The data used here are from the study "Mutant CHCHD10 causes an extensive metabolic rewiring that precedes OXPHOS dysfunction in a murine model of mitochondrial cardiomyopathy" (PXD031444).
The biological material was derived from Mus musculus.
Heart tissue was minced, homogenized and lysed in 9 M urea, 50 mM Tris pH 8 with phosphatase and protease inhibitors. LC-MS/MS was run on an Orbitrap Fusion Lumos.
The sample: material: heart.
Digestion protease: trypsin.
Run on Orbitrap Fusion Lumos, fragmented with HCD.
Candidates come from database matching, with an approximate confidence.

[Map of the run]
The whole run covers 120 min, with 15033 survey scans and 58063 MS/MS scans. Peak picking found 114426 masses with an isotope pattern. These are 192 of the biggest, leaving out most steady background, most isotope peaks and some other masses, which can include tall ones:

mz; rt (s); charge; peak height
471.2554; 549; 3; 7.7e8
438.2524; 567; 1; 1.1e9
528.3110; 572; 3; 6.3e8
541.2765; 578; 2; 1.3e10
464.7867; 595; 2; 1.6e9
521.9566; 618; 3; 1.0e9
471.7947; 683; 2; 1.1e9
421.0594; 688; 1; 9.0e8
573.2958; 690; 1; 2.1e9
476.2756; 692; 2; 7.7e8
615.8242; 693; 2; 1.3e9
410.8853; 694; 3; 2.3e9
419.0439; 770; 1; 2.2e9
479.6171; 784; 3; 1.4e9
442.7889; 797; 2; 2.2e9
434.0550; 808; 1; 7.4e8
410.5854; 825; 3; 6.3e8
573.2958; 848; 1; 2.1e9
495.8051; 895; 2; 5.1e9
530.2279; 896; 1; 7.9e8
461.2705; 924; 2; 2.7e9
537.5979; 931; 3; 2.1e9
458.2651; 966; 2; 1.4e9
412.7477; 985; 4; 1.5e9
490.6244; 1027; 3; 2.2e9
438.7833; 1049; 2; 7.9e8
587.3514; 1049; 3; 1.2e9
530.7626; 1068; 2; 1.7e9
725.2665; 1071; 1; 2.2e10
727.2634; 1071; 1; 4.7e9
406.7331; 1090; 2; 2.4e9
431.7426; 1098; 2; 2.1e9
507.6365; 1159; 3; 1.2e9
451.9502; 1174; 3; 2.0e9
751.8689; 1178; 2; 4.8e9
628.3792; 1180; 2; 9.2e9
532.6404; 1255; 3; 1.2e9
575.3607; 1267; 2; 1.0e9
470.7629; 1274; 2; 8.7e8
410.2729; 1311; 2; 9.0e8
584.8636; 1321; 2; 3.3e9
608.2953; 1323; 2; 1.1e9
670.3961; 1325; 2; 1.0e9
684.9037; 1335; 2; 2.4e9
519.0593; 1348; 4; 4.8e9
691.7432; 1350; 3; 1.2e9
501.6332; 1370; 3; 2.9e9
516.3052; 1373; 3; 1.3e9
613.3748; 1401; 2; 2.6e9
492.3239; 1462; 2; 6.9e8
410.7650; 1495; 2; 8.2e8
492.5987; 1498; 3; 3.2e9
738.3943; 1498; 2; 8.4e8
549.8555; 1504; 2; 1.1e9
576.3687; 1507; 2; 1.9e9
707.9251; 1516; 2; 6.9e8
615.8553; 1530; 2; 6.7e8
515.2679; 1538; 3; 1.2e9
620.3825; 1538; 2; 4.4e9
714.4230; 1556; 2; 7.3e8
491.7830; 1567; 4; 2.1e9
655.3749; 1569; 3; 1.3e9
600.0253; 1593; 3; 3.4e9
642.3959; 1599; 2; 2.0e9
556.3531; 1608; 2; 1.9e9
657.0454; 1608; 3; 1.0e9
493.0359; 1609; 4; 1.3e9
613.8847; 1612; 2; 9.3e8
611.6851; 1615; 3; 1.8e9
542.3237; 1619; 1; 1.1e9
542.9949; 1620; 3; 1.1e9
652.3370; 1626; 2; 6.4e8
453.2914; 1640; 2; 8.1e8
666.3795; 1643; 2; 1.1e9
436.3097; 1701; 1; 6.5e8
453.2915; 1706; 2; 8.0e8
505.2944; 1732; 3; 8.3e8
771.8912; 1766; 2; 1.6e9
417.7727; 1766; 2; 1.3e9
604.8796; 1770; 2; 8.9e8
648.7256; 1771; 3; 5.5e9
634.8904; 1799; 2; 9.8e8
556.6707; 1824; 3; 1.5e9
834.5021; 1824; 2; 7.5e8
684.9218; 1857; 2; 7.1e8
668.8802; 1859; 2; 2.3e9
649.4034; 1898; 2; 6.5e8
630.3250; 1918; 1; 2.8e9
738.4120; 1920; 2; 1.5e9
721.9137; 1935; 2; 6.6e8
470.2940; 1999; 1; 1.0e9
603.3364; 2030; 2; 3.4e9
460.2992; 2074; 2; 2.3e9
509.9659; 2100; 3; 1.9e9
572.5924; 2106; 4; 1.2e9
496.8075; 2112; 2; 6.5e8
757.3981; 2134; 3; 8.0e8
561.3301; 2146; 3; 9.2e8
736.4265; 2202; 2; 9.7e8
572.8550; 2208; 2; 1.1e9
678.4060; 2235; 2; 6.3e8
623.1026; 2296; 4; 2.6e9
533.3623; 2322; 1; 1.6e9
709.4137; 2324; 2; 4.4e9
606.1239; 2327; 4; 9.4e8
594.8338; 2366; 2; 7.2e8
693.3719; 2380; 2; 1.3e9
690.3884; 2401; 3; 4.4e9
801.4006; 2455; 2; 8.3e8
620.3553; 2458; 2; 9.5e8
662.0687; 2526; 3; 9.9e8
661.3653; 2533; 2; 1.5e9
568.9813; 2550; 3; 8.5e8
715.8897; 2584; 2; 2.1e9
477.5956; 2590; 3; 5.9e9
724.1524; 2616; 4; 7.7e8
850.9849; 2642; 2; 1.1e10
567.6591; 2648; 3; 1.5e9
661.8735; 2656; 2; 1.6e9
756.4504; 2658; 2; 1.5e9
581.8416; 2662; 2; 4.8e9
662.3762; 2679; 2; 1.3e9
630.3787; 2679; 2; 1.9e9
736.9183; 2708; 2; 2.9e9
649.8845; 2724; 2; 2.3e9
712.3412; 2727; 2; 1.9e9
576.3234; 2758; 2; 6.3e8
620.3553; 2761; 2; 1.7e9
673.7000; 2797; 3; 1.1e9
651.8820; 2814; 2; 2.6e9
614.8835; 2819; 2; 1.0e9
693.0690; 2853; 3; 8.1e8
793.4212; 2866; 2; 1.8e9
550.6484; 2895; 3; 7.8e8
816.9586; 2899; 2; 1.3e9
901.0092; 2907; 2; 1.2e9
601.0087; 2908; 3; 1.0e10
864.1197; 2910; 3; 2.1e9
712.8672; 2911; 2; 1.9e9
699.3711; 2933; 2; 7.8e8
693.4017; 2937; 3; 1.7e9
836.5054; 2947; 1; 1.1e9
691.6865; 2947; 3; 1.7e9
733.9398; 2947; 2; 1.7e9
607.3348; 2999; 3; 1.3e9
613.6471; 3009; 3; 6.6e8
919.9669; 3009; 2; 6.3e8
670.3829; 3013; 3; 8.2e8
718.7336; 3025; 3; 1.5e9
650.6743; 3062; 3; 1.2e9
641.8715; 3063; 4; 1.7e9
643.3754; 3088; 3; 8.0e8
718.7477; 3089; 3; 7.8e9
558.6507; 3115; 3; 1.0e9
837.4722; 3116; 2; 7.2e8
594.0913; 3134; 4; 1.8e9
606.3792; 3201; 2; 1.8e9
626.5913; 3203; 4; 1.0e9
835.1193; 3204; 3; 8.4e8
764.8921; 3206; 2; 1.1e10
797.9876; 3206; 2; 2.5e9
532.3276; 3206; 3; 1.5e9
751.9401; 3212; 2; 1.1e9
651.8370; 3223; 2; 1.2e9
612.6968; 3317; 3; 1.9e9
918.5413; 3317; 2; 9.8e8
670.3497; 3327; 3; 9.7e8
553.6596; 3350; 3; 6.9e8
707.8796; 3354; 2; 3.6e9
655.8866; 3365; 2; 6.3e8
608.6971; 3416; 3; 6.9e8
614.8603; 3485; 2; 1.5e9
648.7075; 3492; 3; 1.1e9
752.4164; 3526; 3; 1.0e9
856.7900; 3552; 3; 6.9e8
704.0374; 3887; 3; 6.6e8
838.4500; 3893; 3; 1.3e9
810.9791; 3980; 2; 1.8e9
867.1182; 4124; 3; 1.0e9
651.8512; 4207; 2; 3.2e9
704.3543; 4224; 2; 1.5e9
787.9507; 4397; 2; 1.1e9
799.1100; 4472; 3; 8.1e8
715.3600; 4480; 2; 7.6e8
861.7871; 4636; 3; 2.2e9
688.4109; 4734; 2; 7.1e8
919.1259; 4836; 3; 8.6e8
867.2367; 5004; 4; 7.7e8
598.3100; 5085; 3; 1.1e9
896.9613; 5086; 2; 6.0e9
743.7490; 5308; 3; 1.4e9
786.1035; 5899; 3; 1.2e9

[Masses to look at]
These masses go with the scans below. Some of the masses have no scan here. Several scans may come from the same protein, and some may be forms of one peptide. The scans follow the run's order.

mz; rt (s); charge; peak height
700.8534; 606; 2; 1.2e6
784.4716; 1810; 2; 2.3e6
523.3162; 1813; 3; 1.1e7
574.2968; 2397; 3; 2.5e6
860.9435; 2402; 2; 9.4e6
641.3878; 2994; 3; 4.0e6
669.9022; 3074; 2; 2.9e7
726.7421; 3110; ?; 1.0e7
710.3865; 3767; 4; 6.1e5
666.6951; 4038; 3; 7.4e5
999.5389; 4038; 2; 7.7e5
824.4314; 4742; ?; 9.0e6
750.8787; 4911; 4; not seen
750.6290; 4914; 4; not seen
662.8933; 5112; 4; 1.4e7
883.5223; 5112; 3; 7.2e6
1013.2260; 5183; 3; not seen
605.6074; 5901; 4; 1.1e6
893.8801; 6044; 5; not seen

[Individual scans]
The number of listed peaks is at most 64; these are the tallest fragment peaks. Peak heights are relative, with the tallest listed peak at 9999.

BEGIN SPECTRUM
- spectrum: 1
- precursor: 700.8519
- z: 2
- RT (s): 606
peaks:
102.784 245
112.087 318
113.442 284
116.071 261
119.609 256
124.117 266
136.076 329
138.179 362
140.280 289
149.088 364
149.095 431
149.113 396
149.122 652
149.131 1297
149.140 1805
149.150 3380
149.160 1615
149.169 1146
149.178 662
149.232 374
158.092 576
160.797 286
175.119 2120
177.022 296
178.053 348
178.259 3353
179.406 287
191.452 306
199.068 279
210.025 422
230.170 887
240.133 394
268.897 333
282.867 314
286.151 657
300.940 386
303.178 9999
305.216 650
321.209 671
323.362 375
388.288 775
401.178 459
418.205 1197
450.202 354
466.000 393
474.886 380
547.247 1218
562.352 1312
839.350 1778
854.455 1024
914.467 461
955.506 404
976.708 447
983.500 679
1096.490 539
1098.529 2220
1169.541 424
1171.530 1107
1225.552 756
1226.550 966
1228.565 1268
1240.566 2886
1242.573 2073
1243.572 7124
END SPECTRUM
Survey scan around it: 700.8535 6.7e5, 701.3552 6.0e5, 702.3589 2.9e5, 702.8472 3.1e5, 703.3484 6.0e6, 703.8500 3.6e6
Suggested sequence: K[TMTpro]EYEEDGAR
Estimated confidence: tentative, 50%
Could also be: [TMTpro]-KEYEEDGAR (doubtful, 25%)
Protein: Alpha-centractin (Actr1a, P61164), if the peptide is right
Fragment ions under the best match: 112.087 = Imm-R-NH3; 136.076 = Imm-Y; 158.092 = y1-NH3; 175.119 = y1; 286.151 = y3-NH3; 303.178 = y3; 305.216 = cleaved tag; 401.178 = y4-NH3; 418.205 = y4; 547.247 = y5; 562.352 = b2; 839.350 = y7; 854.455 = b4; 955.506 = a5; 983.500 = b5; 1098.529 = b6

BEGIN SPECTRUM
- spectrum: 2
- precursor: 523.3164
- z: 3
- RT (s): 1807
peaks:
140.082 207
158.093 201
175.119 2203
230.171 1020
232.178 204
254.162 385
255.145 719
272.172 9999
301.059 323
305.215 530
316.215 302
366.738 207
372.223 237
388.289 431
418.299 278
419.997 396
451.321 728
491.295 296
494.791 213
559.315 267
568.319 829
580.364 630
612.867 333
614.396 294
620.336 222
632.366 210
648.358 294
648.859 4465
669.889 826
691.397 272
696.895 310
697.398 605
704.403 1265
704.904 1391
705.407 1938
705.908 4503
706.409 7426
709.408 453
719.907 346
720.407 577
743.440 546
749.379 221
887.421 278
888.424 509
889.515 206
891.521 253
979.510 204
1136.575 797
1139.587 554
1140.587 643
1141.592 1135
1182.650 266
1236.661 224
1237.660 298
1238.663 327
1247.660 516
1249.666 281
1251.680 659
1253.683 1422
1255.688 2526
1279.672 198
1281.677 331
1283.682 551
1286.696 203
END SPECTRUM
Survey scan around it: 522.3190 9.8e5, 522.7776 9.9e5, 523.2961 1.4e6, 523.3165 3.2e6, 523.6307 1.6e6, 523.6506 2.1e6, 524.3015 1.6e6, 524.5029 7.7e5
Suggested sequence: [TMTpro]-LGREVEEK[TMTpro]
Estimated confidence: fairly confident, 90%
Could also be: none
Protein: Lon protease homolog, mitochondrial (Lonp1, Q8CGK3)
Fragment ions: 305.215 = cleaved tag; 316.215 = b3(2+); 372.223 = b4-NH3(2+); 418.299 = b1; 451.321 = y1; 494.791 = b6(2+); 559.315 = b7(2+); 580.364 = y2; 614.396 = b3-NH3; 691.397 = y3-H2O; 709.408 = y3; 743.440 = b4-NH3

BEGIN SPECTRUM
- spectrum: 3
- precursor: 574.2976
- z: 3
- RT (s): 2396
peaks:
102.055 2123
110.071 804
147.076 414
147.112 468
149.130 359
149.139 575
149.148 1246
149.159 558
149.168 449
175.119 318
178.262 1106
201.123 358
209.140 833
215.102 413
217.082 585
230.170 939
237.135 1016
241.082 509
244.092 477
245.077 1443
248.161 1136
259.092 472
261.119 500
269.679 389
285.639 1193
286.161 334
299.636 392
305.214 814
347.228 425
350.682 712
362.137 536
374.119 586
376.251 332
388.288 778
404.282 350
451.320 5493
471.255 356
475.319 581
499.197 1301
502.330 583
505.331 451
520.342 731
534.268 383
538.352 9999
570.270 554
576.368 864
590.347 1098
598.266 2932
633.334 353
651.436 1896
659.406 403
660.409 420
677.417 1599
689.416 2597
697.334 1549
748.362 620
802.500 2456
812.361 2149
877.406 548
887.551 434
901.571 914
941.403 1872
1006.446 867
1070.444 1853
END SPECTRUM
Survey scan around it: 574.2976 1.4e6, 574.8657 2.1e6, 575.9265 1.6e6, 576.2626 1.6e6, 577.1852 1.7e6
Suggested sequence: HVM[Oxidation]DVVDEELSK[TMTpro]
Estimated confidence: confident, 98%
Could also be: none
Protein: Lon protease homolog, mitochondrial (Lonp1, Q8CGK3)
Fragment ions: 102.055 = Imm-E; 110.071 = Imm-H; 201.123 = internal LS; 209.140 = a2; 215.102 = internal DV; 217.082 = internal DE-CO; 237.135 = b2; 241.082 = internal EE-H2O; 245.077 = internal DE; 259.092 = internal EE; 269.679 = y2(2+); 299.636 = b5(2+); 305.214 = cleaved tag; 362.137 = internal VM[Oxidation]D; 374.119 = internal DEE; 451.320 = y1; 499.197 = b4; 520.342 = y2-H2O; 534.268 = b5-CH4SO; 538.352 = y2; 570.270 = a5; 598.266 = b5; 633.334 = b6-CH4SO; 651.436 = y3; 697.334 = b6; 748.362 = b7-CH4SO; 812.361 = b7; 877.406 = b8-CH4SO; 941.403 = b8; 1006.446 = b9-CH4SO; 1070.444 = b9

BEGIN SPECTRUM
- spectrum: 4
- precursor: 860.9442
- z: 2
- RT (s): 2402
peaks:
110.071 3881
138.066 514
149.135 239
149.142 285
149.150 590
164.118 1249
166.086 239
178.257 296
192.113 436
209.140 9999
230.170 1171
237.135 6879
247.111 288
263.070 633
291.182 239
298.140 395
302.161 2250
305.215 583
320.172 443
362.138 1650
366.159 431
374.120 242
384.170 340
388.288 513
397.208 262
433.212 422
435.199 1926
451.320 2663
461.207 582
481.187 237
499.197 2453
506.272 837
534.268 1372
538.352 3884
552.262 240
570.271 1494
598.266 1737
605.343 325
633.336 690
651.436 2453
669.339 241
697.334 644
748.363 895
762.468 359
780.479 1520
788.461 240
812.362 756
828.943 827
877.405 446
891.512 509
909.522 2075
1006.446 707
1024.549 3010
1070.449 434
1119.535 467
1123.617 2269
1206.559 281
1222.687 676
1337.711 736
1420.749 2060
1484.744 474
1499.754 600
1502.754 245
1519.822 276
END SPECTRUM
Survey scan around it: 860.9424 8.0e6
Same neutral mass as scan 3, at another charge and at about the same time. Shared peaks include scan 3's b4, b5, b6, b7, b9, y1, y2 and y3.
Suggested sequence: HVM[Oxidation]DVVDEELSK[TMTpro]
Estimated confidence: confident, 99%
Could also be: none
Protein: Lon protease homolog, mitochondrial (Lonp1, Q8CGK3)
Fragment ions: 110.071 = Imm-H; 209.140 = a2; 237.135 = b2; 247.111 = internal VM[Oxidation]; 263.070 = internal M[Oxidation]D; 305.215 = cleaved tag; 320.172 = b3-CH4SO; 362.138 = internal VM[Oxidation]D; 366.159 = b3-H2O; 374.120 = internal DEE; 384.170 = b3; 435.199 = b4-CH4SO; 451.320 = y1; 461.207 = internal VM[Oxidation]DV; 481.187 = b4-H2O; 499.197 = b4; 534.268 = b5-CH4SO; 538.352 = y2; 570.271 = a5; 598.266 = b5; 633.336 = b6-CH4SO; 651.436 = y3; 669.339 = a6; 697.334 = b6; 748.363 = b7-CH4SO; 762.468 = y4-H2O; 780.479 = y4; 812.362 = b7; 828.943 = precursor-CH4SO(2+); 877.405 = b8-CH4SO; 891.512 = y5-H2O; 909.522 = y5; 1006.446 = b9-CH4SO; 1024.549 = y6; 1070.449 = b9; 1119.535 = b10-CH4SO; 1123.617 = y7; 1206.559 = b11-CH4SO; 1222.687 = y8; 1337.711 = y9; 1420.749 = y10-CH4SO; 1484.744 = y10; 1519.822 = y11-CH4SO

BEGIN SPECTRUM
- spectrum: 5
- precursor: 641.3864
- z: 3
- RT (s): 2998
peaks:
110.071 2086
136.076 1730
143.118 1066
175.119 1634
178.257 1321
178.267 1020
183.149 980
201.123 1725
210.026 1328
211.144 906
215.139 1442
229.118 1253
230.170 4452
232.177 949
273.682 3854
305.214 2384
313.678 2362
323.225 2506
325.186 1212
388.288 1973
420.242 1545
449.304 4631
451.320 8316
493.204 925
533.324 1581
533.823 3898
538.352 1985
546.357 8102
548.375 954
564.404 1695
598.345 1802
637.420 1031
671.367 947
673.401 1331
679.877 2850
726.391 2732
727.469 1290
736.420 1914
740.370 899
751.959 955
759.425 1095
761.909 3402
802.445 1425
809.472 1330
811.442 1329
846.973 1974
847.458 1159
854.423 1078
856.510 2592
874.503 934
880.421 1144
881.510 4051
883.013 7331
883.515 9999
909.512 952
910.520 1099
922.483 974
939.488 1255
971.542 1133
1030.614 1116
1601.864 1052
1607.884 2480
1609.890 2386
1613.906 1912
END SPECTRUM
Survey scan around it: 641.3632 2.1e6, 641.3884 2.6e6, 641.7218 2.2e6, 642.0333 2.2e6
Suggested sequence: [TMTpro]-DK[TMTpro]VDEYIK[TMTpro]
Estimated confidence: confident, 99%
Could also be: none
Protein: NEDD8-conjugating enzyme UBE2F (Ube2f, Q9CY34)
Fragment ions: 136.076 = Imm-Y; 305.214 = cleaved tag; 420.242 = b1; 451.320 = y1; 533.823 = b4(2+); 564.404 = y2; 598.345 = b5(2+); 671.367 = b6-NH3(2+); 679.877 = b6(2+); 727.469 = y3; 736.420 = b7(2+); 751.959 = y7(2+); 856.510 = y4; 971.542 = y5

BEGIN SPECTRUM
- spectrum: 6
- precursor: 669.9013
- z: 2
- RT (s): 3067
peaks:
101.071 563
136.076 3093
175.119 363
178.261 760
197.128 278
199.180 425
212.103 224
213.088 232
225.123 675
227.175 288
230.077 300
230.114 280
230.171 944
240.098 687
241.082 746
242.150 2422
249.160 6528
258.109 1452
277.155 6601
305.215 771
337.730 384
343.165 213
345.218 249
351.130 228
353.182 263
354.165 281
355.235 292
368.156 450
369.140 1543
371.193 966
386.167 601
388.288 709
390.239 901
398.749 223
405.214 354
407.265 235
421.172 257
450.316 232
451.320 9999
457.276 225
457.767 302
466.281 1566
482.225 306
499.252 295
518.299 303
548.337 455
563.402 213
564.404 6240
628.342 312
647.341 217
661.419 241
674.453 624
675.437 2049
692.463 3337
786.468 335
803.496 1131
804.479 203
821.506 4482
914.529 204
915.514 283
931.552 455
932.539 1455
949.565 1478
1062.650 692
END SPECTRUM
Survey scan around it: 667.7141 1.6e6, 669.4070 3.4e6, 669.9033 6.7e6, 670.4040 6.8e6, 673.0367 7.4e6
Suggested sequence: YLLQEQLK[TMTpro]
Estimated confidence: confident, 99%
Could also be: none
Protein: Lon protease homolog, mitochondrial (Lonp1, Q8CGK3)
Fragment ions: 101.071 = Imm-Q; 136.076 = Imm-Y; 199.180 = internal LL-CO; 227.175 = internal LL; 230.114 = internal QE-CO; 240.098 = internal QE-H2O; 242.150 = internal LQ; 249.160 = a2; 258.109 = internal QE; 277.155 = b2; 305.215 = cleaved tag; 353.182 = internal LQE-H2O; 355.235 = internal LLQ; 368.156 = internal QEQ-H2O; 371.193 = internal LQE; 386.167 = internal QEQ; 390.239 = b3; 451.320 = y1; 466.281 = y5-H2O(2+); 499.252 = internal LQEQ; 518.299 = b4; 564.404 = y2; 647.341 = b5; 674.453 = y3-H2O; 675.437 = y3-NH3; 692.463 = y3; 803.496 = y4-H2O; 804.479 = y4-NH3; 821.506 = y4; 931.552 = y5-H2O; 932.539 = y5-NH3; 949.565 = y5; 1062.650 = y6

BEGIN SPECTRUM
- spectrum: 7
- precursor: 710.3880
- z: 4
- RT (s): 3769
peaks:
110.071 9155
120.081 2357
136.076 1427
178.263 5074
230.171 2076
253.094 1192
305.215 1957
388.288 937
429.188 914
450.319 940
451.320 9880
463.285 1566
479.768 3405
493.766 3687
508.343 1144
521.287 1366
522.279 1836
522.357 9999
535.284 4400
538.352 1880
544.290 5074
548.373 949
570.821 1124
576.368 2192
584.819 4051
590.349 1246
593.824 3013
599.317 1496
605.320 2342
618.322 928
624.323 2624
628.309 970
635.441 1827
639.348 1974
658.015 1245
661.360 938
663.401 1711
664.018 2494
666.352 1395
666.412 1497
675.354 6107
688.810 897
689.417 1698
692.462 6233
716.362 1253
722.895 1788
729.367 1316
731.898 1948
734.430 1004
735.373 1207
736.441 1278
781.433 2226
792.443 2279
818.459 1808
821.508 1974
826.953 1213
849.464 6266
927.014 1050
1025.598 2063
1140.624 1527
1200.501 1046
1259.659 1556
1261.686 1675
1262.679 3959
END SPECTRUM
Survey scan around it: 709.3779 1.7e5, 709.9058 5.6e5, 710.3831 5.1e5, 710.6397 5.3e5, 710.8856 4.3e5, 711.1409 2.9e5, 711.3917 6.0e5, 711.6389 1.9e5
Suggested sequence: [TMTpro]-TGISEGHTVYIVHDGFEGLAK[TMTpro]
Estimated confidence: confident, 99%
Could also be: none
Protein: ATP-dependent 6-phosphofructokinase, liver type (Pfkl, P12382)
Fragment ions: 110.071 = Imm-H; 120.081 = Imm-F; 136.076 = Imm-Y; 253.094 = internal HD; 305.215 = cleaved tag; 451.320 = y1; 463.285 = b2; 493.766 = b7(2+); 522.357 = y2; 535.284 = b8-H2O(2+); 544.290 = b8(2+); 548.373 = a3; 570.821 = y8(2+); 576.368 = b3; 584.819 = b9-H2O(2+); 593.824 = b9(2+); 605.320 = b14(3+); 624.323 = b15(3+); 635.441 = y3; 639.348 = y9(2+); 663.401 = b4; 666.352 = b10-H2O(2+); 675.354 = b10(2+); 692.462 = y4; 716.362 = b17(3+); 722.895 = b11-H2O(2+); 731.898 = b11(2+); 735.373 = b18(3+); 781.433 = b12(2+); 792.443 = b5; 821.508 = y5; 826.953 = y12(2+); 849.464 = b6; 927.014 = y14(2+); 1025.598 = y7; 1140.624 = y8

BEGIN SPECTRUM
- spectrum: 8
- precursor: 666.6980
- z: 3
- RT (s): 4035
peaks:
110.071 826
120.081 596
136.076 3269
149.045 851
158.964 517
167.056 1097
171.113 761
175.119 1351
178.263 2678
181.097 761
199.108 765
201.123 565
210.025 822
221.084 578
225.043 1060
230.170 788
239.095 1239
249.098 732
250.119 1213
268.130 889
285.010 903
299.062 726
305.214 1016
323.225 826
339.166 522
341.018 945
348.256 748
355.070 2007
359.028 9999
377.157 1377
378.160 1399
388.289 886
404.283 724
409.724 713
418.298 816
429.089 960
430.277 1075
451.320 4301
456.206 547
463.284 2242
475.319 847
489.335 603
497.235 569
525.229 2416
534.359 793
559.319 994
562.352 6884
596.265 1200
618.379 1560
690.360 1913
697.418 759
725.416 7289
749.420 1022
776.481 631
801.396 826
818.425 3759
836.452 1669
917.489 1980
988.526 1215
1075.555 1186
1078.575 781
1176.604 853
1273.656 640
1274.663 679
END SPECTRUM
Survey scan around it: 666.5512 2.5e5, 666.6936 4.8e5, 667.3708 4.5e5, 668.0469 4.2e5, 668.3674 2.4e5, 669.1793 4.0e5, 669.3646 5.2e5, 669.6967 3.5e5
Suggested sequence: [TMTpro]-SAVYPTSAVQMEAALR
Estimated confidence: fairly confident, 90%
Could also be: none
Protein: Mitochondrial peptide methionine sulfoxide reductase (Msra, Q9D6Y7)
Fragment ions: 136.076 = Imm-Y; 175.119 = y1; 305.214 = cleaved tag; 430.277 = y4; 463.284 = b2; 534.359 = a3; 559.319 = y5; 562.352 = b3; 690.360 = y6; 697.418 = a4; 725.416 = b4; 801.396 = y7-NH3; 818.425 = y7; 917.489 = y8; 988.526 = y9; 1075.555 = y10; 1176.604 = y11; 1273.656 = y12; 1274.663 = y12 iso1

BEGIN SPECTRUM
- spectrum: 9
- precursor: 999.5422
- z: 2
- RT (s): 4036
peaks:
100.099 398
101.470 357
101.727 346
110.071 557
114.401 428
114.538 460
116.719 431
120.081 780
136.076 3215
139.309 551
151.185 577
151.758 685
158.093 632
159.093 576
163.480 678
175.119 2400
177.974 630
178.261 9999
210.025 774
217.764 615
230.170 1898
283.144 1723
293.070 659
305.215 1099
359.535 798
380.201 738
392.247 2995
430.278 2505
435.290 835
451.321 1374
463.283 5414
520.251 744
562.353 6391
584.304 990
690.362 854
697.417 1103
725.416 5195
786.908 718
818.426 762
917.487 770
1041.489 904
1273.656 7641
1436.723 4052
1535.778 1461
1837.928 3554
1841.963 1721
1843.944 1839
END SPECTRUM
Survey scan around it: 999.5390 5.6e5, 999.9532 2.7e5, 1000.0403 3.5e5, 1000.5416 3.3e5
Same neutral mass as scan 8, in a different charge state and at about the same time. Recurring here: that scan's b3, b4, y1, y4, y6, y7, y8 and y12.
Suggested sequence: [TMTpro]-SAVYPTSAVQMEAALR
Estimated confidence: confident, 99%
Could also be: none
Protein: Mitochondrial peptide methionine sulfoxide reductase (Msra, Q9D6Y7)
Fragment ions: 136.076 = Imm-Y; 158.093 = y1-NH3; 175.119 = y1; 305.215 = cleaved tag; 392.247 = b1; 430.278 = y4; 435.290 = a2; 463.283 = b2; 562.353 = b3; 584.304 = internal PTSAVQ; 690.362 = y6; 697.417 = a4; 725.416 = b4; 818.426 = y7; 917.487 = y8; 1273.656 = y12; 1436.723 = y13; 1535.778 = y14

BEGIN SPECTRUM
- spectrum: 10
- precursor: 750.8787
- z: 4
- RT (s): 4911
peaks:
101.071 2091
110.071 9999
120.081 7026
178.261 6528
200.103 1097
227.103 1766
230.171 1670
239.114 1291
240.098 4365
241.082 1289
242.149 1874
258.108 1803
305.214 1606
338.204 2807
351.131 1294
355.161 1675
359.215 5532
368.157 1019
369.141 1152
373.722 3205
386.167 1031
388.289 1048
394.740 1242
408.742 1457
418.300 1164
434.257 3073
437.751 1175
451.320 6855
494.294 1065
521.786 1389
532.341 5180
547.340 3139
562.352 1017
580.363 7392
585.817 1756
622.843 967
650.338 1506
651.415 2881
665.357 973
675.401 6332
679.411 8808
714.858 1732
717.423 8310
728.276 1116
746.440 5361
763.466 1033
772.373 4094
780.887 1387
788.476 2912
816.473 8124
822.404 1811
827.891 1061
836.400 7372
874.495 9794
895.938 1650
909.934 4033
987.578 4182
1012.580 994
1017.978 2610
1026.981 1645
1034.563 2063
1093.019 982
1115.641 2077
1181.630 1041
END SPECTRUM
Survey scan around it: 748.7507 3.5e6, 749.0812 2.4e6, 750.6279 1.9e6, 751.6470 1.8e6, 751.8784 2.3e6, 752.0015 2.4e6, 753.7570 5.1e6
Suggested sequence: [TMTpro]-LNFHPEQEEDQFFSMVHEK[TMTpro] with an M+1 precursor
Estimated confidence: confident, 99%
Could also be: none
Protein: FAST kinase domain-containing protein 4 (Tbrg4, Q91YM4)
Fragment ions: 101.071 = Imm-Q; 110.071 = Imm-H; 120.081 = Imm-F; 227.103 = internal PE; 240.098 = internal EQ-H2O; 258.108 = internal EQ; 305.214 = cleaved tag; 355.161 = internal PEQ; 359.215 = y3(2+); 408.742 = b4(2+); 418.300 = b1; 451.320 = y1; 521.786 = b6(2+); 532.341 = b2; 562.352 = y2-H2O; 580.363 = y2; 585.817 = b7(2+); 650.338 = b8(2+); 651.415 = a3; 679.411 = b3; 714.858 = b9(2+); 717.423 = y3; 728.276 = internal PEQEED; 772.373 = b10(2+); 788.476 = a4; 816.473 = b4; 827.891 = b11-NH3(2+); 836.400 = b11(2+); 909.934 = b12(2+); 1017.978 = b14-H2O(2+); 1026.981 = b14(2+); 1034.563 = y6; 1181.630 = y7

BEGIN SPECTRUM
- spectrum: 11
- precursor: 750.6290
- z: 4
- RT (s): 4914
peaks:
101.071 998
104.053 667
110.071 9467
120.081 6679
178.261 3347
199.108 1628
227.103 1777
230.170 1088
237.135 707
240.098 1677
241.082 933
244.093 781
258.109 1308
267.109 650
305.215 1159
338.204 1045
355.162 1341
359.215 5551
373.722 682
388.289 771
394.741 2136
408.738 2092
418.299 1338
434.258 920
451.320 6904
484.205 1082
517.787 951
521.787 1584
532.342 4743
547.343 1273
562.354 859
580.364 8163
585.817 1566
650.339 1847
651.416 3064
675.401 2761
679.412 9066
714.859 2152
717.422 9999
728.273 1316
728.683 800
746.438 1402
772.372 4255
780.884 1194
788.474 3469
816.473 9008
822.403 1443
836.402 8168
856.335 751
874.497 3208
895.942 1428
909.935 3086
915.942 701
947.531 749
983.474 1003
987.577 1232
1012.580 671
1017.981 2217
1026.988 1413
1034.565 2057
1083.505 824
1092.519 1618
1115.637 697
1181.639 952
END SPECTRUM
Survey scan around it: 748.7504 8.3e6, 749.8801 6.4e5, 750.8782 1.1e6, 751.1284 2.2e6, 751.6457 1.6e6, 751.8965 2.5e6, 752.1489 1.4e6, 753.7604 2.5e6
Suggested sequence: [TMTpro]-LNFHPEQEEDQFFSMVHEK[TMTpro]
Estimated confidence: confident, 99%
Could also be: none
Protein: FAST kinase domain-containing protein 4 (Tbrg4, Q91YM4)
Fragment ions: 101.071 = Imm-Q; 104.053 = Imm-M; 110.071 = Imm-H; 120.081 = Imm-F; 199.108 = internal PE-CO; 227.103 = internal PE; 237.135 = internal VH; 240.098 = internal EQ-H2O; 244.093 = internal DQ; 258.109 = internal EQ; 267.109 = internal HE; 305.215 = cleaved tag; 355.162 = internal PEQ; 359.215 = y3(2+); 408.738 = b4(2+); 418.299 = b1; 451.320 = y1; 484.205 = internal PEQE; 517.787 = y6(2+); 521.787 = b6(2+); 532.342 = b2; 562.354 = y2-H2O; 580.364 = y2; 585.817 = b7(2+); 650.339 = b8(2+); 651.416 = a3; 679.412 = b3; 714.859 = b9(2+); 717.422 = y3; 728.273 = internal PEQEED; 728.683 = y15(3+); 772.372 = b10(2+); 788.474 = a4; 816.473 = b4; 836.402 = b11(2+); 909.935 = b12(2+); 947.531 = y5; 983.474 = b13(2+); 1017.981 = b14-H2O(2+); 1026.988 = b14(2+); 1034.565 = y6; 1083.505 = b15-H2O(2+); 1181.639 = y7

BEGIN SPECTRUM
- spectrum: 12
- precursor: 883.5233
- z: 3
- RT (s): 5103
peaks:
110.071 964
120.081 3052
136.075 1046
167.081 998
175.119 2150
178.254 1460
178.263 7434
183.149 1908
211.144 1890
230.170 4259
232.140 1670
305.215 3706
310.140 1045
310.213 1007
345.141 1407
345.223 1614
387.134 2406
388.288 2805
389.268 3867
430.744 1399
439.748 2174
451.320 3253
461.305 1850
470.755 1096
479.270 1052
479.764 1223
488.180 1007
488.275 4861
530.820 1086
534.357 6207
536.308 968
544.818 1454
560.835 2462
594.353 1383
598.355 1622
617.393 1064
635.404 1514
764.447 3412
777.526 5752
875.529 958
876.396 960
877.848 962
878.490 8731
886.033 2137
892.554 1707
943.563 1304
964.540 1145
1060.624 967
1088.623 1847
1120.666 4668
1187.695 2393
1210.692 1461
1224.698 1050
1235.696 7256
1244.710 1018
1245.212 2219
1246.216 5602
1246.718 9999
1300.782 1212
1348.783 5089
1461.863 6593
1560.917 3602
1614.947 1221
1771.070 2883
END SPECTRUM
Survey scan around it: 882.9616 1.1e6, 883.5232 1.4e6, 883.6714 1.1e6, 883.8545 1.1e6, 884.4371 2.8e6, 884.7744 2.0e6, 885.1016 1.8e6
Suggested sequence: TK[TMTpro]TENPLVLIDEVDK[TMTpro]IGR
Estimated confidence: confident, 99%
Could also be: none
Protein: Lon protease homolog, mitochondrial (Lonp1, Q8CGK3)
Fragment ions: 175.119 = y1; 183.149 = internal PL-CO; 211.144 = internal PL; 232.140 = y2; 305.215 = cleaved tag; 310.213 = internal PLV; 345.141 = internal TEN; 345.223 = y3; 389.268 = y4(2+); 430.744 = b5-H2O(2+); 439.748 = b5(2+); 479.270 = b6-H2O(2+); 479.764 = b6-NH3(2+); 488.275 = b6(2+); 534.357 = b2; 536.308 = b7-NH3(2+); 544.818 = b7(2+); 560.835 = y7(2+); 594.353 = b8(2+); 617.393 = b3-H2O; 635.404 = b3; 764.447 = b4; 777.526 = y4; 875.529 = y5-NH3; 877.848 = precursor-NH3(3+); 878.490 = b5; 886.033 = y13(2+); 892.554 = y5; 1088.623 = b7; 1120.666 = y7; 1187.695 = b8; 1235.696 = y8; 1300.782 = b9; 1348.783 = y9; 1461.863 = y10; 1560.917 = y11; 1771.070 = y13

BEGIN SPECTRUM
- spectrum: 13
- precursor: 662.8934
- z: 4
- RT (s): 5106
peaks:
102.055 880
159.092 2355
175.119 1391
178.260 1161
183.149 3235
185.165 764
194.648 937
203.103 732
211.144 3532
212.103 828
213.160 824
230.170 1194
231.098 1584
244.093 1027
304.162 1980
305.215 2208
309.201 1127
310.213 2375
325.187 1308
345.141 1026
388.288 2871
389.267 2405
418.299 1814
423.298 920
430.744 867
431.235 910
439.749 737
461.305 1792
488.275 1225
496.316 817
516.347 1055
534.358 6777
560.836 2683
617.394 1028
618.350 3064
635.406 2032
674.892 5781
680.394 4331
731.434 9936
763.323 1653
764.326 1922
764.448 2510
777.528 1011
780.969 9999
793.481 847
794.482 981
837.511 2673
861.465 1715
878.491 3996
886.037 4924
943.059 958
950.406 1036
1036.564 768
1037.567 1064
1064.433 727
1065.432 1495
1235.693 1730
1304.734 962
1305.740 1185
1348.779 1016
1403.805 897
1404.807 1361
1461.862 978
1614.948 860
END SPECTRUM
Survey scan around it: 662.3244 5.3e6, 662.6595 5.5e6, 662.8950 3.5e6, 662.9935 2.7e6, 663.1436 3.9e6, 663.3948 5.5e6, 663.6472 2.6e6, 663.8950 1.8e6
Same neutral mass as scan 12, at another charge and at about the same time. The peaks in common include that scan's y1, y4, y4(2+), y7(2+), y8, y9, y10 and y13(2+).
Suggested sequence: TK[TMTpro]TENPLVLIDEVDK[TMTpro]IGR
Estimated confidence: confident, 99%
Could also be: none
Protein: Lon protease homolog, mitochondrial (Lonp1, Q8CGK3)
Fragment ions: 102.055 = Imm-E; 175.119 = y1; 183.149 = internal PL-CO; 185.165 = internal LV-CO; 203.103 = internal TE-CO; 211.144 = internal PL; 212.103 = internal NP; 213.160 = internal LV; 231.098 = internal TE; 244.093 = internal EN; 305.215 = cleaved tag; 309.201 = b3-H2O(2+); 310.213 = internal PLV; 325.187 = internal NPL; 345.141 = internal TEN; 389.267 = y4(2+); 423.298 = internal PLVL; 430.744 = b5-H2O(2+); 431.235 = b5-NH3(2+); 439.749 = b5(2+); 488.275 = b6(2+); 496.316 = y6(2+); 516.347 = b2-H2O; 534.358 = b2; 560.836 = y7(2+); 617.394 = b3-H2O; 618.350 = y8(2+); 635.406 = b3; 674.892 = y9(2+); 731.434 = y10(2+); 764.448 = b4; 777.528 = y4; 780.969 = y11(2+); 837.511 = y12(2+); 861.465 = b5-NH3; 878.491 = b5; 886.037 = y13(2+); 943.059 = y14(2+); 1235.693 = y8; 1348.779 = y9; 1461.862 = y10

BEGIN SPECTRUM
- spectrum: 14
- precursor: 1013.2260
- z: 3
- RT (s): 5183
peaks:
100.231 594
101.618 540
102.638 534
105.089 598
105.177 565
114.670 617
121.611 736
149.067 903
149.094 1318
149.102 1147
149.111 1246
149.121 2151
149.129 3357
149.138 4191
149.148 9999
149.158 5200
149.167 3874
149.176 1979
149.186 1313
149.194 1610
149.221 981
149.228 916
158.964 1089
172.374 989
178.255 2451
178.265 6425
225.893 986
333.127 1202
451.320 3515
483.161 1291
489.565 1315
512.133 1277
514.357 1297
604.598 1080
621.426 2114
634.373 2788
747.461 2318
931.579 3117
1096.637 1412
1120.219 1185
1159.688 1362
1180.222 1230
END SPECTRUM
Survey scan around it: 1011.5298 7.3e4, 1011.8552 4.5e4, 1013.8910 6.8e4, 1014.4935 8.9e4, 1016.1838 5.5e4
Suggested sequence: [TMTpro]-TLDLLAVEPGTVNGETENSTAGLK[TMTpro]
Estimated confidence: fairly confident, 85%
Could also be: none
Protein: Integrator complex subunit 8 (Ints8, Q80V86)
Fragment ions: 451.320 = y1; 621.426 = y3; 634.373 = b3; 747.461 = b4; 931.579 = b6; 1159.688 = b8

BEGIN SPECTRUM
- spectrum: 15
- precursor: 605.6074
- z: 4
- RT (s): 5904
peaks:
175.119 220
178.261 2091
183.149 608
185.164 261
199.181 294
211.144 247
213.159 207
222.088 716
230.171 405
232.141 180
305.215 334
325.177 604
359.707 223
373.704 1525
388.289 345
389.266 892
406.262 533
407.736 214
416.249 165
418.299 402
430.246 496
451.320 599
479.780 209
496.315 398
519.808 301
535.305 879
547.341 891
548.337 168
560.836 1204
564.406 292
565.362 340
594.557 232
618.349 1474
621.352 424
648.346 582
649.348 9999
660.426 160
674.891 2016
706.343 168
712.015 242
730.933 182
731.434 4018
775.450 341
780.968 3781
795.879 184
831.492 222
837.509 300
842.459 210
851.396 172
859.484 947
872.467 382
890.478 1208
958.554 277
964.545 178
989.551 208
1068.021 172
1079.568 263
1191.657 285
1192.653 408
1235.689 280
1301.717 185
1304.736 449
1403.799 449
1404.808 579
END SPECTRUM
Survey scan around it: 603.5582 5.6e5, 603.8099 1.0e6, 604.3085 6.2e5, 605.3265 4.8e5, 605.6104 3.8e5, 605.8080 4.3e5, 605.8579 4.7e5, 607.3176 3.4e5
Against scan 13, this peptide measures about 229.14 Da lighter. The peaks in common include that scan's y6(2+), y7(2+), y8, y8(2+), y9(2+), y10(2+), y11(2+) and y12(2+). Moved by the same mass: that scan's b3 to 406.262 (b1 here), b4 to 535.305 (b2 here), b5 to 649.348 (b3 here).
Suggested sequence: [TMTpro]-TENPLVLIDEVDK[TMTpro]IGR
Estimated confidence: confident, 99%
Could also be: none
Protein: Lon protease homolog, mitochondrial (Lonp1, Q8CGK3)
Fragment ions: 175.119 = y1; 183.149 = internal PL-CO; 185.164 = internal LV-CO; 211.144 = internal PL; 213.159 = internal LV; 232.141 = y2; 305.215 = cleaved tag; 389.266 = y4(2+); 406.262 = b1; 496.315 = y6(2+); 535.305 = b2; 548.337 = internal DK[TMTpro]; 560.836 = y7(2+); 618.349 = y8(2+); 621.352 = a3; 649.348 = b3; 674.891 = y9(2+); 731.434 = y10(2+); 780.968 = y11(2+); 831.492 = a5; 837.509 = y12(2+); 842.459 = b5-NH3; 859.484 = b5; 958.554 = b6; 1235.689 = y8

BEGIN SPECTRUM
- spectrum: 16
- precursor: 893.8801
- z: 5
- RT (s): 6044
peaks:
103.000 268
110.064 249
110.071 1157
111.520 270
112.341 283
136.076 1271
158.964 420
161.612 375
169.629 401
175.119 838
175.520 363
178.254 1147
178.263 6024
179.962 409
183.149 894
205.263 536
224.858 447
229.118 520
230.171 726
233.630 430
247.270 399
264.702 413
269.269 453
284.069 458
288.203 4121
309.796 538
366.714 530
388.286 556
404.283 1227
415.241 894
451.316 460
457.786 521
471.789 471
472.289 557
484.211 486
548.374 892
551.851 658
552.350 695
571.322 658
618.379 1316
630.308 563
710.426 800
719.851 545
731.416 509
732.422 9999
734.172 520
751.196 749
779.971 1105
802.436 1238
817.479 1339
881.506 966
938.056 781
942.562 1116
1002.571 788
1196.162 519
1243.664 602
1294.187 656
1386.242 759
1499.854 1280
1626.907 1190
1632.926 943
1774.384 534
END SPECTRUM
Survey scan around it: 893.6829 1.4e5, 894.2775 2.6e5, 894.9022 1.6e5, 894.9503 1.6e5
Suggested sequence: [TMTpro]-VVDNPIYLSDM[Oxidation]GAALTGAESHELQDVLEETNILK[TMTpro]R
Estimated confidence: fairly confident, 90%
Could also be: none
Protein: Lon protease homolog, mitochondrial (Lonp1, Q8CGK3)
Fragment ions: 110.071 = Imm-H; 136.076 = Imm-Y; 175.119 = y1; 404.283 = b1; 618.379 = b3; 710.426 = y9(2+); 732.422 = b4; 817.479 = y11(2+); 881.506 = y12(2+); 938.056 = y13(2+); 942.562 = b6; 1002.571 = y14(2+)

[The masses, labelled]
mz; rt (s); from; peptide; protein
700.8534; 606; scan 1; K[TMTpro]EYEEDGAR (only a guess); Actr1a, if the peptide is right
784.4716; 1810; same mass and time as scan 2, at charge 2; [TMTpro]-LGREVEEK[TMTpro]; Lonp1
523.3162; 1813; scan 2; [TMTpro]-LGREVEEK[TMTpro]; Lonp1
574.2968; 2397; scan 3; HVM[Oxidation]DVVDEELSK[TMTpro]; Lonp1
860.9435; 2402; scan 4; HVM[Oxidation]DVVDEELSK[TMTpro]; Lonp1
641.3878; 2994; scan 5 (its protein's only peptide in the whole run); [TMTpro]-DK[TMTpro]VDEYIK[TMTpro]; Ube2f (rests on one peptide)
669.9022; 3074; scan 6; YLLQEQLK[TMTpro]; Lonp1
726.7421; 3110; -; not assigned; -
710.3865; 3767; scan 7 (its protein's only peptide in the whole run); [TMTpro]-TGISEGHTVYIVHDGFEGLAK[TMTpro]; Pfkl (rests on one peptide)
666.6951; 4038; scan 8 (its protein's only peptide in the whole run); [TMTpro]-SAVYPTSAVQMEAALR; Msra (rests on one peptide)
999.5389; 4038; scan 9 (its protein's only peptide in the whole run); [TMTpro]-SAVYPTSAVQMEAALR; Msra (rests on one peptide)
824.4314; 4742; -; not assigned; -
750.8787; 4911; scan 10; [TMTpro]-LNFHPEQEEDQFFSMVHEK[TMTpro] with an M+1 precursor; Tbrg4
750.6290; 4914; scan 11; [TMTpro]-LNFHPEQEEDQFFSMVHEK[TMTpro]; Tbrg4
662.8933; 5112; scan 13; TK[TMTpro]TENPLVLIDEVDK[TMTpro]IGR; Lonp1
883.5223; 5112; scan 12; TK[TMTpro]TENPLVLIDEVDK[TMTpro]IGR; Lonp1
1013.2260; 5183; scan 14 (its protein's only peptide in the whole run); [TMTpro]-TLDLLAVEPGTVNGETENSTAGLK[TMTpro]; Ints8 (rests on one peptide)
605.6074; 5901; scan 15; [TMTpro]-TENPLVLIDEVDK[TMTpro]IGR; Lonp1
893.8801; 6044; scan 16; [TMTpro]-VVDNPIYLSDM[Oxidation]GAALTGAESHELQDVLEETNILK[TMTpro]R; Lonp1

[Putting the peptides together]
- Scans 2, 3, 4, 6, 12, 13, 15 and 16: 6 peptides of Lon protease homolog, mitochondrial (Lonp1, Q8CGK3). These scans cover residues 313-347, 368-375, 383-390, 422-433 and 569-586 of its 949 residues.